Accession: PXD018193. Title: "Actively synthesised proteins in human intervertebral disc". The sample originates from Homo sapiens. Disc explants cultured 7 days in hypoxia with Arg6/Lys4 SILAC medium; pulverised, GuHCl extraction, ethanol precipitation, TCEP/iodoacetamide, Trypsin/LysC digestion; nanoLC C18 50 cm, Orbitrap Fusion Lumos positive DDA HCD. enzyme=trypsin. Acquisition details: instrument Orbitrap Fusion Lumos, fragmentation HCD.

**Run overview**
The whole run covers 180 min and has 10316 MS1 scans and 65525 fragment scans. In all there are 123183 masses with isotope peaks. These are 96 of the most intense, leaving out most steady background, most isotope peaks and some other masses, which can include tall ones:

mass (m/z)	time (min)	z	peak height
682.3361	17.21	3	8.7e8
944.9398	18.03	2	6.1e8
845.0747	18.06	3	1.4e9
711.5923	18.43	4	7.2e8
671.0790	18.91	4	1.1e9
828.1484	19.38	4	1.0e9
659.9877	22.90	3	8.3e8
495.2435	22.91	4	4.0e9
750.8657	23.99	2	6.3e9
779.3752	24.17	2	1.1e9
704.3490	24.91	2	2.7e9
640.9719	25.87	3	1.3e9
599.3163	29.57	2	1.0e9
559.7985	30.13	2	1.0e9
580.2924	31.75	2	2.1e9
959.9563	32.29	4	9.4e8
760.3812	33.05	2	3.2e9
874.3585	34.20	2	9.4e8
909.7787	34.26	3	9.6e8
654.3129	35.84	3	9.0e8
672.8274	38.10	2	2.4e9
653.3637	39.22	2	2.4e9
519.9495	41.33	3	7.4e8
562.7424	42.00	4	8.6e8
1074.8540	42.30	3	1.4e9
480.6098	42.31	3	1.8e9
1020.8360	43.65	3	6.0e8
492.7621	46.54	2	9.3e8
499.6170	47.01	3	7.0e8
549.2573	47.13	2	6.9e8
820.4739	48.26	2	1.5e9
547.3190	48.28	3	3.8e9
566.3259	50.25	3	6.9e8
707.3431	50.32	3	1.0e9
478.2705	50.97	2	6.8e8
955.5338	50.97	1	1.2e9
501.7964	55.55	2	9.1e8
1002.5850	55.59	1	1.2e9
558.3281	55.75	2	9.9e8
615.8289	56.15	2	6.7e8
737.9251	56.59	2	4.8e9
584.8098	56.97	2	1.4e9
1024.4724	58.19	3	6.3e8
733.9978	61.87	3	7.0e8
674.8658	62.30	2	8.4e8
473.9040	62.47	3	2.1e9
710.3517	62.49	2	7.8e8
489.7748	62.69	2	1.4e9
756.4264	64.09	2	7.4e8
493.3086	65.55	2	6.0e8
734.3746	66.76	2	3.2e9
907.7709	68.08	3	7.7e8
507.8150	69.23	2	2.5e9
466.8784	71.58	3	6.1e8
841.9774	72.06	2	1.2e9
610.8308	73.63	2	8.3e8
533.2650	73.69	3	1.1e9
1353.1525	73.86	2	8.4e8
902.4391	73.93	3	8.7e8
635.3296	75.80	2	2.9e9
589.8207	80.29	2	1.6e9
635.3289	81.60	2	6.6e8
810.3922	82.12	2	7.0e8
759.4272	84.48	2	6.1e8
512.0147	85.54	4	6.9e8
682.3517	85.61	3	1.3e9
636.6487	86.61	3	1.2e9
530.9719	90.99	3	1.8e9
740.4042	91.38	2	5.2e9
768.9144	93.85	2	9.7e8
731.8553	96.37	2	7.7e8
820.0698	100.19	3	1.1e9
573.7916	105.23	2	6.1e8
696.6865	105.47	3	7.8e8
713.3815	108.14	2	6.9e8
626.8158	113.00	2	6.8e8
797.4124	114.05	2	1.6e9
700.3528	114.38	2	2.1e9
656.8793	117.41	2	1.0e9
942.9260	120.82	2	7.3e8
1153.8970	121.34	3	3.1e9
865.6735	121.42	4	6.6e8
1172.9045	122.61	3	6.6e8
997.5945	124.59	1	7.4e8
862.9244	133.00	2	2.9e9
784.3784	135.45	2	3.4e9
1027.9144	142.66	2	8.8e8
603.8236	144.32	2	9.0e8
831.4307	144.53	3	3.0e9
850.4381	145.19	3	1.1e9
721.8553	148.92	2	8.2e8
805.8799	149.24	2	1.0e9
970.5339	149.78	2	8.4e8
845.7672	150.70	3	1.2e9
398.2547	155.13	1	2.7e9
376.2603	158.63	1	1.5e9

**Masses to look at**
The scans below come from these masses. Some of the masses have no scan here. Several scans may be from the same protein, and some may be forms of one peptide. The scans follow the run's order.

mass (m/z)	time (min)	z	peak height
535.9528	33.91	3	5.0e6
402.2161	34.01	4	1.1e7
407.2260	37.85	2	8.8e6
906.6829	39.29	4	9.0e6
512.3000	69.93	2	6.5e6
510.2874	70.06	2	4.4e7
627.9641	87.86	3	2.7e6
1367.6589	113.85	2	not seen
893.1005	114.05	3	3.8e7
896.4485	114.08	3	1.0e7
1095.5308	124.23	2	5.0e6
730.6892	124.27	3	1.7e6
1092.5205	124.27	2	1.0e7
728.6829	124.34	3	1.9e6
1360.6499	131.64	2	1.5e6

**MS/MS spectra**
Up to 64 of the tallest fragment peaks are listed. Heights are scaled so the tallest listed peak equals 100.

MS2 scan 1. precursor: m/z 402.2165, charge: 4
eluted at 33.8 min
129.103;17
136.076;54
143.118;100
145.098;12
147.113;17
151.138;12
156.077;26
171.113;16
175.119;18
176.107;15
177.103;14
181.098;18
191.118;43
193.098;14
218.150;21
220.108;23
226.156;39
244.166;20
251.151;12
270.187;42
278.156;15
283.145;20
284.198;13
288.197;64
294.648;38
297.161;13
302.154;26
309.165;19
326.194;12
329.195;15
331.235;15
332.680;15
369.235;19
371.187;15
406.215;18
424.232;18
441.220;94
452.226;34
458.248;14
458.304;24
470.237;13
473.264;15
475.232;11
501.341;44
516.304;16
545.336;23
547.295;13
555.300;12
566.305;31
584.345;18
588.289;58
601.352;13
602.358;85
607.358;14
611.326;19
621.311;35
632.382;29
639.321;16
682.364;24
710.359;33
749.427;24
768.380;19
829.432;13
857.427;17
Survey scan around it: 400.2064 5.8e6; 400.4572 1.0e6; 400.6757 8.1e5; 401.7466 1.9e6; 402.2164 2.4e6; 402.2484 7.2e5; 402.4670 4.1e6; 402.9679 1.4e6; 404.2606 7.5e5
Putative IDs: {"FYR(+6)DPTAFGSGIHK(+4)": "firm, 99%"}
Protein: Hyaluronan and proteoglycan link protein 1 (HAPLN1, P10915)
Peak labels: 441.22 internal YR(+6)D | 602.36 y6 | 288.20 y2 | 588.29 b4 | 136.08 imm Y | 270.19 y2-18 | 294.65 b4(2+) | 749.43 y7 | 458.30 y4 | 545.34 y5 | 283.15 a2 | 768.38 b6-18 | 584.35 y6-18 | 857.43 b7 | 473.26 b3 | 829.43 a7 | 151.14 y1

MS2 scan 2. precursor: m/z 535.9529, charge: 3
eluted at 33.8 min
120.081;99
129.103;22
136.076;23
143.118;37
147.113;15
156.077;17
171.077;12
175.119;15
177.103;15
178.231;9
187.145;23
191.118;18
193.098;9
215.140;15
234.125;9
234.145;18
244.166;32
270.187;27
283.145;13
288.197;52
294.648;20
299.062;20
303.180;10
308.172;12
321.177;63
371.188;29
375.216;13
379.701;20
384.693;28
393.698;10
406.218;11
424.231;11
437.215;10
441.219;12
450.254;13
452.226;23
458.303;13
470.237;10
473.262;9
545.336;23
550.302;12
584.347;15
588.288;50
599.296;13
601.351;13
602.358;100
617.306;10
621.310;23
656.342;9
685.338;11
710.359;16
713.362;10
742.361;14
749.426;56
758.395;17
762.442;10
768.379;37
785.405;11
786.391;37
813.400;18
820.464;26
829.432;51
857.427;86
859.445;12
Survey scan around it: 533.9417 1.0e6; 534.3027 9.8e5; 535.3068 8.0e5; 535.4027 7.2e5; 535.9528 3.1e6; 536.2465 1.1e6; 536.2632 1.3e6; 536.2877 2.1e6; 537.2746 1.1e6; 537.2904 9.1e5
The same neutral mass as scan 1, in a different charge state and at about the same time. The peaks in common include that scan's b4, b4(2+), b7, y2, y4, y5, y6 and y7.
Putative IDs: {"FYR(+6)DPTAFGSGIHK(+4)": "firm, 99%"}
Protein: Hyaluronan and proteoglycan link protein 1 (HAPLN1, P10915)
Peak labels: 602.36 y6 | 120.08 imm F | 857.43 b7 | 749.43 y7 | 288.20 y2 | 829.43 a7 | 588.29 b4 | 786.39 b6 | 768.38 b6-18 | 384.69 b6-18(2+) | 270.19 y2-18 | 820.46 y8 | 136.08 imm Y | 545.34 y5 | 294.65 b4(2+) | 758.40 a6 | 584.35 y6-18 | 283.15 a2 | 458.30 y4 | 375.22 y7(2+) | 308.17 internal GIH | 441.22 internal YR(+6)D | 685.34 b5 | 393.70 b6(2+) | 473.26 b3

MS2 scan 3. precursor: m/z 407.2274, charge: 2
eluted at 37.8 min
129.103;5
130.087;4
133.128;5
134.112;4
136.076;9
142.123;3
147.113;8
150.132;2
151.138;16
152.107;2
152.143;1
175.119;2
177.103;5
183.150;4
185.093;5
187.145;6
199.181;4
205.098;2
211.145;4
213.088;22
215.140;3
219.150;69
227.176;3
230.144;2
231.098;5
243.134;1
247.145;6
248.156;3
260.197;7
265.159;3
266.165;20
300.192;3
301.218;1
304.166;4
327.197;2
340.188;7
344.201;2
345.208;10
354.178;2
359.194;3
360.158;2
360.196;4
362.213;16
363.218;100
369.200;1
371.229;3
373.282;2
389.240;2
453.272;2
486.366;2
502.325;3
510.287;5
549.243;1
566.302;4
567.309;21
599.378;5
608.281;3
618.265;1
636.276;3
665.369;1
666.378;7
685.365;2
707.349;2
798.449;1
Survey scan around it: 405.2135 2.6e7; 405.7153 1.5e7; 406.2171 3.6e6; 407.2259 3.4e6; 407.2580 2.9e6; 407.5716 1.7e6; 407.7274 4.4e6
Putative IDs: {"FVGFPDK(+4)": "firm, 99%"}
Protein: Hyaluronan and proteoglycan link protein 1 (HAPLN1, P10915)
Peak labels: 363.22 y3 | 219.15 a2 | 213.09 internal PD | 567.31 y5 | 266.17 y2 | 151.14 y1 | 345.21 y3-18 | 666.38 y6 | 247.15 b2 | 510.29 y4 | 177.10 internal GF-28 | 133.13 y1-18 | 185.09 internal PD-28 | 134.11 y1-17 | 304.17 b3 | 248.16 y2-18 | 205.10 internal GF | 360.16 internal FPD | 152.14 y1 13C

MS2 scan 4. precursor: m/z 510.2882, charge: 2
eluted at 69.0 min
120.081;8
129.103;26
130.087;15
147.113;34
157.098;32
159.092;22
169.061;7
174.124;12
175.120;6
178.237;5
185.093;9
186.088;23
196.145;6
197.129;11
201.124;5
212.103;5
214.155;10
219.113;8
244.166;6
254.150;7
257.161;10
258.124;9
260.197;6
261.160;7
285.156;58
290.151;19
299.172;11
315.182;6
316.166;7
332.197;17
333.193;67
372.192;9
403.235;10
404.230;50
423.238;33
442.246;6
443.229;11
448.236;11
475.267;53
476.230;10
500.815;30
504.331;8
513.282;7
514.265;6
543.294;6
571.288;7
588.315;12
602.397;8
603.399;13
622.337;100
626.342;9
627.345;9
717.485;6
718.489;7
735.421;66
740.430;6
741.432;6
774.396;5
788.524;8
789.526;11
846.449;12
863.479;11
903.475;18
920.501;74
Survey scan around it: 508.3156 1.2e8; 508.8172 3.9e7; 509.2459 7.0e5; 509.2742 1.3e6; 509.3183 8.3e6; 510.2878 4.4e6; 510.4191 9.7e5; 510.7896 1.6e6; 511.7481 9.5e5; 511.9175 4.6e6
Putative IDs: {"VGQIFAAWK": "firm, 99%"}
Protein: Hyaluronan and proteoglycan link protein 1 (HAPLN1, P10915) (or a close relative)
Peak labels: 622.34 y5 | 920.50 y8 | 333.19 y2 | 735.42 y6 | 285.16 b3 | 475.27 y4 | 404.23 y3 | 147.11 y1 | 157.10 b2 | 129.10 a2 | 186.09 internal GQ | 159.09 imm W | 290.15 internal FAA | 903.48 y8-17 | 332.20 internal IFA | 130.09 y1-17 | 846.45 y7-17 | 299.17 internal GQI | 863.48 y7 | 403.24 internal IFAA | 257.16 a3 | 476.23 internal FAAW | 258.12 internal AW | 120.08 imm F | 219.11 internal FA | 261.16 internal IF | 316.17 y2-17 | 315.18 y2-18

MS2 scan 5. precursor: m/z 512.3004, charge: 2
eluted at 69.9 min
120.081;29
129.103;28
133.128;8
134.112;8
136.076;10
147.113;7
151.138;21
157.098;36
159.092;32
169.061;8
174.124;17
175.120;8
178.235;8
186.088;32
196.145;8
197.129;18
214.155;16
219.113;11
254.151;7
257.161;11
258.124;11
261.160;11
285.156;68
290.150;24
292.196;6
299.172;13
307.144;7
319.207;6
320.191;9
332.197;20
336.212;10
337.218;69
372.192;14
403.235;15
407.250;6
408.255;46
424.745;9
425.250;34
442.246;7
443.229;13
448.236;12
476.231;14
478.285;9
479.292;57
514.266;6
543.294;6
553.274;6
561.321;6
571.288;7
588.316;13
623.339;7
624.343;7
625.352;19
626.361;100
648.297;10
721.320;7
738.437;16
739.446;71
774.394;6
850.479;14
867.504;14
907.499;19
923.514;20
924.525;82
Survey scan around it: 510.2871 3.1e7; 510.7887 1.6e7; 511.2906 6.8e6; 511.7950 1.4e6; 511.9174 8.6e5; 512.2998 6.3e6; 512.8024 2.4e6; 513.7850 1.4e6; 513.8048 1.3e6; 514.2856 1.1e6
Against scan 4, this peptide measures about 4.02 Da heavier. The peaks in common include scan 4's b2 and b3. Moved by the same mass: scan 4's y1 to 151.14, y2 to 337.22, y3 to 408.26, y4 to 479.29, y5 to 626.36.
Putative IDs: {"VGQIFAAWK(+4)": "firm, 99%"}
Protein: Hyaluronan and proteoglycan link protein 1 (HAPLN1, P10915) (or a close relative)
Peak labels: 626.36 y5 | 924.53 y8 | 739.45 y6 | 337.22 y2 | 285.16 b3 | 479.29 y4 | 408.26 y3 | 157.10 b2 | 159.09 imm W | 186.09 internal GQ | 120.08 imm F | 129.10 a2 | 290.15 internal FAA | 151.14 y1 | 332.20 internal IFA | 907.50 y8-17 | 403.24 internal IFAA | 476.23 internal FAAW | 867.50 y7 | 850.48 y7-17 | 299.17 internal GQI | 219.11 internal FA | 257.16 a3 | 261.16 internal IF | 258.12 internal AW | 320.19 y2-17 | 134.11 y1-17 | 133.13 y1-18 | 319.21 y2-18

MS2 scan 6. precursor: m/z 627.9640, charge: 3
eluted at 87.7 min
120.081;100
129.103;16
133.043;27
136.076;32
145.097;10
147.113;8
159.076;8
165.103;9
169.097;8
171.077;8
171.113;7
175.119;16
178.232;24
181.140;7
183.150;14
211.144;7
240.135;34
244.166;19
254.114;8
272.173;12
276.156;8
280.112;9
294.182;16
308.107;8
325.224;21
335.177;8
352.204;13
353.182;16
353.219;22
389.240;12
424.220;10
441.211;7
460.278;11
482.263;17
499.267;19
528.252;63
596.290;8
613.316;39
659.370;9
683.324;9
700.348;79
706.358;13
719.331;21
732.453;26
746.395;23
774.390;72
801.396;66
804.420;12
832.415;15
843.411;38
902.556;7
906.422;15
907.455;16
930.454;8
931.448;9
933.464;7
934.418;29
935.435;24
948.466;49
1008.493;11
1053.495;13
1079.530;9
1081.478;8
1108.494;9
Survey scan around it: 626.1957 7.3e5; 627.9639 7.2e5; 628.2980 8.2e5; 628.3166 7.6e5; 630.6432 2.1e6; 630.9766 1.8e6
Putative IDs: {"SR(+6)YDVFC(cam)FTSNFNGR(+6)": "firm, 99%"}
Protein: Hyaluronan and proteoglycan link protein 1 (HAPLN1, P10915)
Peak labels: 120.08 imm F | 700.35 y6 | 774.39 b6 | 801.40 y7 | 528.25 b4 | 948.47 y8 | 613.32 y5 | 136.08 imm Y | 934.42 b7 | 133.04 imm C(cam) | 746.40 a6 | 906.42 a7 | 352.20 y3 | 683.32 y6-17 | 280.11 internal FC(cam)-28 | 1108.49 y9 | 930.45 y8-18 | 308.11 internal FC(cam) | 335.18 y3-17 | 596.29 y5-17 | 181.14 y1

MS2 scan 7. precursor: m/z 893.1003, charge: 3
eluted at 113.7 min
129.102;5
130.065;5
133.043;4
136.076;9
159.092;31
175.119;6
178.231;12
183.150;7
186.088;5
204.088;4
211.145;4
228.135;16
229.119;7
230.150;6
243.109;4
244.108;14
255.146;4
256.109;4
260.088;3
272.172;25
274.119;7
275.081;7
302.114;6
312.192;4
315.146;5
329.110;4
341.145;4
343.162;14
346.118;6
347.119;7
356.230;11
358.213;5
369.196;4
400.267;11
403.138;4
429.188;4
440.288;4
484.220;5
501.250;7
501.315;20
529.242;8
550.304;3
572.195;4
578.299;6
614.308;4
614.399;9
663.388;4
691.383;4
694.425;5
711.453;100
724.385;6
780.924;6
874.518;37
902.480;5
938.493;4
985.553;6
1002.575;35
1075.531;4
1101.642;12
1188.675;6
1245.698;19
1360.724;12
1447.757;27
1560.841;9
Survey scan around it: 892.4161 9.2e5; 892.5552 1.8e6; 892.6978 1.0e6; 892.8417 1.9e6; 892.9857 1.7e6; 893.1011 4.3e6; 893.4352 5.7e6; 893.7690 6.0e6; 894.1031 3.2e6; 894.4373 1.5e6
Putative IDs: {"GGLDWC(cam)NAGWLSDGSVQYPITKPR": "firm, 99%"}
Protein: Hyaluronan and proteoglycan link protein 1 (HAPLN1, P10915)
Peak labels: 711.45 y6 | 874.52 y7 | 1002.58 y8 | 159.09 imm W | 1447.76 y13 | 272.17 y2 | 501.32 y4 | 1245.70 y11 | 228.14 b3 | 343.16 b4 | 244.11 internal GW | 1101.64 y9 | 1360.72 y12 | 356.23 y6(2+) | 400.27 y3 | 1560.84 y14 | 136.08 imm Y | 614.40 y5 | 529.24 b5 | 274.12 internal DW-28 | 275.08 internal C(cam)N | 501.25 a5 | 347.12 internal WC(cam) | 229.12 internal LD | 183.15 internal PI-28 | 1188.68 y10 | 175.12 y1 | 780.92 y14(2+) | 346.12 internal C(cam)NA | 724.39 y13(2+) | 302.11 internal DW | 985.55 y8-17 | 230.15 internal TK | 315.15 internal AGW | 694.43 y6-17 | 902.48 y16(2+) | 186.09 internal NA | 440.29 internal PITK | 243.11 internal NAG | 403.14 internal C(cam)NAG | 133.04 imm C(cam) | 255.15 y2-17 | 429.19 internal NAGW | 211.15 internal PI | 312.19 internal PIT | 260.09 internal SDG

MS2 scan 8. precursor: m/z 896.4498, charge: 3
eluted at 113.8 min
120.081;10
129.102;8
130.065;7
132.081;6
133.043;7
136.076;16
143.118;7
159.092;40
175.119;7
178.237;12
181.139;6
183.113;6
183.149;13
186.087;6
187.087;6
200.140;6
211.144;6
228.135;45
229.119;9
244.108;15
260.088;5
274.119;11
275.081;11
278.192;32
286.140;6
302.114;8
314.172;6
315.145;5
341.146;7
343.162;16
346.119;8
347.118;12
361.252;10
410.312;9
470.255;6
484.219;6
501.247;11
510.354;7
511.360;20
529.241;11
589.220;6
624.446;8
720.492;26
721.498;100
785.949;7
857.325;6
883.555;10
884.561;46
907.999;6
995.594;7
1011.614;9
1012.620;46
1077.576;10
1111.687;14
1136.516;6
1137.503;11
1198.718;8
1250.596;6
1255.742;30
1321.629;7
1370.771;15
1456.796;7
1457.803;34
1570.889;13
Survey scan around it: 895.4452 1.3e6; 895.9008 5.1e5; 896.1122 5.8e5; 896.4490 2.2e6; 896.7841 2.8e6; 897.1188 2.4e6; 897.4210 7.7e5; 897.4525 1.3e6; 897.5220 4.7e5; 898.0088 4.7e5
Against scan 7, this peptide measures about 10.05 Da heavier. Recurring here: scan 7's b3, b4 and b5. Shifted by that mass, divided by the ion's charge: scan 7's y3 to 410.31, y4 to 511.36, y5 to 624.45, y6 to 721.50, y6(2+) to 361.25.
Putative IDs: {"GGLDWC(cam)NAGWLSDGSVQYPITK(+4)PR(+6)": "firm, 99%"}
Protein: Hyaluronan and proteoglycan link protein 1 (HAPLN1, P10915)
Peak labels: 721.50 y6 | 1012.62 y8 | 884.56 y7 | 228.14 b3 | 159.09 imm W | 1457.80 y13 | 278.19 y2 | 1255.74 y11 | 511.36 y4 | 343.16 b4 | 136.08 imm Y | 244.11 internal GW | 1370.77 y12 | 1111.69 y9 | 1570.89 y14 | 183.15 internal PI-28 | 347.12 internal WC(cam) | 275.08 internal C(cam)N | 529.24 b5 | 501.25 a5 | 274.12 internal DW-28 | 361.25 y6(2+) | 229.12 internal LD | 410.31 y3 | 1198.72 y10 | 624.45 y5 | 346.12 internal C(cam)NA | 302.11 internal DW | 995.59 y8-17 | 785.95 y14(2+) | 133.04 imm C(cam) | 186.09 internal NA | 181.14 y1 | 211.14 internal PI | 857.33 b8-17 | 286.14 internal GLD | 200.14 a3 | 260.09 internal SDG | 315.15 internal AGW

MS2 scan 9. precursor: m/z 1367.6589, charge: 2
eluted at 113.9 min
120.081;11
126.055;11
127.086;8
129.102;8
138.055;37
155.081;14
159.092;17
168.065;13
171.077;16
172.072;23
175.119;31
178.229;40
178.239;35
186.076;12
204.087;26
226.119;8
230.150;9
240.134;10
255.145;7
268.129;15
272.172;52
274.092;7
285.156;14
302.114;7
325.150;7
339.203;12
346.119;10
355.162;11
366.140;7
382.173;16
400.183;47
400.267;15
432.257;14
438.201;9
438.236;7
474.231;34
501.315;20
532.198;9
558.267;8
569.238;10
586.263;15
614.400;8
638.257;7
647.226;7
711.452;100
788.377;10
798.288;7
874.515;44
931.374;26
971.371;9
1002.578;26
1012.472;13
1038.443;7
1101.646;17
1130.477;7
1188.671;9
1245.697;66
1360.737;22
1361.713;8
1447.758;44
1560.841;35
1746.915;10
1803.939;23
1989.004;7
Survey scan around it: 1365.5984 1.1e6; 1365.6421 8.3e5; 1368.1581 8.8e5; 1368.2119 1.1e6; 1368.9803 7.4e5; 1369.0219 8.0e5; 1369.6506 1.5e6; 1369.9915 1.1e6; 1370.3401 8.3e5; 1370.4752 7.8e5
Compared with scan 7, this peptide measures about 57.02 Da heavier. Recurring here: that scan's y6, y7, y8, y9, y10, y11, y13 and y14. Moved by the same mass: that scan's b3 to 285.16, b4 to 400.18, b5 to 586.26.
Putative IDs: {"(cam)-GGLDWC(cam)NAGWLSDGSVQYPITKPR": "fair, 70%", "anything else": "speculative, 30%"}
Protein: Hyaluronan and proteoglycan link protein 1 (HAPLN1, P10915), if the peptide is right
Peak labels: 711.45 y6 | 1245.70 y11 | 272.17 y2 | 400.18 b4 | 1447.76 y13 | 874.52 y7 | 1560.84 y14 | 175.12 y1 | 931.37 b8 | 1002.58 y8 | 1803.94 y16 | 172.07 b2 | 501.32 y4 | 1101.65 y9 | 159.09 imm W | 382.17 b4-18 | 400.27 y3 | 586.26 b5 | 285.16 b3 | 1746.92 y15 | 346.12 internal C(cam)NA | 532.20 internal WC(cam)NA | 971.37 b9-17 | 230.15 internal TK | 1188.67 y10 | 558.27 a5 | 614.40 y5 | 255.15 y2-17 | 1989.00 y18 | 302.11 internal DW

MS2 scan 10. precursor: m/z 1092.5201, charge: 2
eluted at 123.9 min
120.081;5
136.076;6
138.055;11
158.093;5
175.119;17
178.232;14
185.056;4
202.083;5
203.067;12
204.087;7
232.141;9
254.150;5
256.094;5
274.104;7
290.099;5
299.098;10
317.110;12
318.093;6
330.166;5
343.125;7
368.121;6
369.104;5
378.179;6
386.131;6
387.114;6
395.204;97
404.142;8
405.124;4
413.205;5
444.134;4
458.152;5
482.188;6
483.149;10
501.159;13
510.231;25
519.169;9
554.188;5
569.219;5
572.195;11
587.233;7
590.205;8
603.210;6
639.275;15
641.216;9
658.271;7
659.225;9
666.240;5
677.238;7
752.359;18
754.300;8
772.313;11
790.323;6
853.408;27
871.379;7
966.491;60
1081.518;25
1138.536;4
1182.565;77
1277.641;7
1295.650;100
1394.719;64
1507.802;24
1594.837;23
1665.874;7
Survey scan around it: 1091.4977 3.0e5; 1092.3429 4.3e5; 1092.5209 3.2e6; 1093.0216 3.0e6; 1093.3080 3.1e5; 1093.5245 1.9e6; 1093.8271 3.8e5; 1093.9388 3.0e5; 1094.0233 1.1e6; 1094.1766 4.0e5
Putative IDs: {"GGSDSDASLVITDLTLEDYGR": "firm, 99%"}
Protein: Hyaluronan and proteoglycan link protein 1 (HAPLN1, P10915)
Peak labels: 1295.65 y11 | 395.20 y3 | 1182.57 y10 | 1394.72 y12 | 966.49 y8 | 853.41 y7 | 510.23 y4 | 1081.52 y9 | 1507.80 y13 | 1594.84 y14 | 752.36 y6 | 175.12 y1 | 639.28 y5 | 501.16 b6-18 | 317.11 b4 | 203.07 internal SD | 772.31 b9-18 | 572.20 b7-18 | 299.10 b4-18 | 232.14 y2 | 519.17 b6 | 659.23 b8-18 | 590.21 b7 | 404.14 b5 | 274.10 internal SDA | 871.38 b10-18 | 1665.87 y15 | 1277.64 y11-18 | 677.24 b8 | 136.08 imm Y | 386.13 b5-18 | 790.32 b9 | 378.18 y3-17 | 318.09 internal DSD | 330.17 internal ITD | 202.08 b3 | 256.09 internal SDA-18 | 290.10 internal SDS | 158.09 y1-17 | 185.06 internal SD-18 | 405.12 internal SDSD

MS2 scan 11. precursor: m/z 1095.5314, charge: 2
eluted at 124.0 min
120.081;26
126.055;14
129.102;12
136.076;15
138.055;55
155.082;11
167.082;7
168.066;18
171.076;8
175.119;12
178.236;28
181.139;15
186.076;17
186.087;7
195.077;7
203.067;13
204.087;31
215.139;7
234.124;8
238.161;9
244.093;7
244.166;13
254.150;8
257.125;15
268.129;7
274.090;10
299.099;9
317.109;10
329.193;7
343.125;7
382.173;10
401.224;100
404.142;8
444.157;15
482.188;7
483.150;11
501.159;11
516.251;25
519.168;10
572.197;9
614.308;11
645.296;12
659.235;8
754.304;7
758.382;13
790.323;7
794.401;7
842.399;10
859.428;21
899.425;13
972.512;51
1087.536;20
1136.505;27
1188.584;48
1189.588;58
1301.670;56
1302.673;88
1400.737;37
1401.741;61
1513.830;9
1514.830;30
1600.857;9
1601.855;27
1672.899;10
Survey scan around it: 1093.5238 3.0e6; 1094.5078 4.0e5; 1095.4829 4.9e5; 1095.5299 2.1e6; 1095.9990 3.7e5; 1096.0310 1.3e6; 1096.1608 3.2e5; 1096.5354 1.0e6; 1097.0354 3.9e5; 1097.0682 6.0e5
Relative to scan 10, this peptide measures about 6.02 Da heavier. Recurring here: that scan's b4, b5, b6 and b9. Shifted by that mass: scan 10's y1 to 181.14, y2 to 238.16, y3 to 401.22, y4 to 516.25, y5 to 645.30.
Putative IDs: {"GGSDSDASLVITDLTLEDYGR(+6)": "firm, 99%"}
Protein: Hyaluronan and proteoglycan link protein 1 (HAPLN1, P10915)
Peak labels: 401.22 y3 | 1302.67 y11 13C | 1401.74 y12 13C | 1189.59 y10 13C | 1301.67 y11 | 972.51 y8 | 1188.58 y10 | 1400.74 y12 | 516.25 y4 | 859.43 y7 | 1087.54 y9 | 136.08 imm Y | 181.14 y1 | 758.38 y6 | 203.07 internal SD | 645.30 y5 | 501.16 b6-18 | 317.11 b4 | 842.40 y7-17 | 519.17 b6 | 238.16 y2 | 572.20 b7-18 | 1600.86 y14 | 299.10 b4-18 | 1513.83 y13 | 404.14 b5 | 215.14 internal IT | 790.32 b9

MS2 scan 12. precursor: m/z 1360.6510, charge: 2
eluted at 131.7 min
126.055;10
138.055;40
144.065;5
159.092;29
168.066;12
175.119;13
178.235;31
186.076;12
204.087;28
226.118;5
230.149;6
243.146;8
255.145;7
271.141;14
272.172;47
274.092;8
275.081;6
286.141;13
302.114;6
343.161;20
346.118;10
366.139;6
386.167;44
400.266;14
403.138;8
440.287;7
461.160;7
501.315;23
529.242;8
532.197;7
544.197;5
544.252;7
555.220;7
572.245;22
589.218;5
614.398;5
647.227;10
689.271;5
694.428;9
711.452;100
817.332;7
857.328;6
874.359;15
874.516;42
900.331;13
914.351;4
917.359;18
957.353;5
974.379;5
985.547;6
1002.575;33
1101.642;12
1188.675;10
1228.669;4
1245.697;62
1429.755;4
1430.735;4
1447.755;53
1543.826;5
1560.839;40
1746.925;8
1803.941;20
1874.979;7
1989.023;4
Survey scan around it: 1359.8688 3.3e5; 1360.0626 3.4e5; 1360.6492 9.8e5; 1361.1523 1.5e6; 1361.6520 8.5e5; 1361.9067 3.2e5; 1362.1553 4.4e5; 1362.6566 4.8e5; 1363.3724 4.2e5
Relative to scan 7, the neutral mass is about 43.01 Da heavier. Shared peaks include scan 7's y6, y7, y8, y9, y10, y11, y13 and y14. Moved by the same mass: that scan's b3 to 271.14, b4 to 386.17, b5 to 572.25.
Putative IDs: {"(carb)-GGLDWC(cam)NAGWLSDGSVQYPITKPR": "fair, 80%", "anything else": "speculative, 20%"}
Protein: Hyaluronan and proteoglycan link protein 1 (HAPLN1, P10915), if the peptide is right
Peak labels: 711.45 y6 | 1245.70 y11 | 1447.76 y13 | 272.17 y2 | 386.17 b4 | 874.52 y7 | 1560.84 y14 | 1002.58 y8 | 159.09 imm W | 501.32 y4 | 572.25 b5 | 1803.94 y16 | 917.36 b8 | 400.27 y3 | 271.14 b3 | 175.12 y1 | 286.14 internal GLD | 900.33 b8-17 | 1101.64 y9 | 1188.68 y10 | 346.12 internal C(cam)NA | 694.43 y6-17 | 403.14 internal C(cam)NAG | 1746.93 y15 | 243.15 a3 | 532.20 internal WC(cam)NA | 255.15 y2-17 | 461.16 internal WC(cam)N | 440.29 internal PITK | 544.25 a5 | 1874.98 y17 | 230.15 internal TK | 985.55 y8-17 | 275.08 internal C(cam)N | 302.11 internal DW | 614.40 y5 | 974.38 b9 | 1543.83 y14-17 | 957.35 b9-17 | 1989.02 y18 | 1228.67 y11-17 | 1429.76 y13-18 | 1430.74 y13-17

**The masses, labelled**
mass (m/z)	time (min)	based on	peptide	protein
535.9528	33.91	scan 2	FYR(+6)DPTAFGSGIHK(+4)	HAPLN1
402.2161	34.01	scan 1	FYR(+6)DPTAFGSGIHK(+4)	HAPLN1
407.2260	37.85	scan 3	FVGFPDK(+4)	HAPLN1
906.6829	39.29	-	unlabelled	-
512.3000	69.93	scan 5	VGQIFAAWK(+4)	HAPLN1 (or a close relative)
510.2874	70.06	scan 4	VGQIFAAWK	HAPLN1 (or a close relative)
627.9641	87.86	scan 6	SR(+6)YDVFC(cam)FTSNFNGR(+6)	HAPLN1
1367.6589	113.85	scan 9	(cam)-GGLDWC(cam)NAGWLSDGSVQYPITKPR (uncertain)	HAPLN1, if the peptide is right
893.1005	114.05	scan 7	GGLDWC(cam)NAGWLSDGSVQYPITKPR	HAPLN1
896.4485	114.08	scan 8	GGLDWC(cam)NAGWLSDGSVQYPITK(+4)PR(+6)	HAPLN1
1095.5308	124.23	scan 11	GGSDSDASLVITDLTLEDYGR(+6)	HAPLN1
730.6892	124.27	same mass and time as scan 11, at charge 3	GGSDSDASLVITDLTLEDYGR(+6)	HAPLN1
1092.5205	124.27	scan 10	GGSDSDASLVITDLTLEDYGR	HAPLN1
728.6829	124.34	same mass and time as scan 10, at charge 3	GGSDSDASLVITDLTLEDYGR	HAPLN1
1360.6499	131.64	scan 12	(carb)-GGLDWC(cam)NAGWLSDGSVQYPITKPR (uncertain)	HAPLN1, if the peptide is right

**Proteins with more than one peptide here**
- Scans 1, 2, 3, 4, 5, 6, 7, 8, 10 and 11: 6 peptides of Hyaluronan and proteoglycan link protein 1 (HAPLN1, P10915). These scans cover residues 63-76, 116-136, 200-223, 246-260, 289-297 and 334-340 of its 354 residues. 1 of the peptides could also come from a close relative. Scans 9 and 12 may belong here too.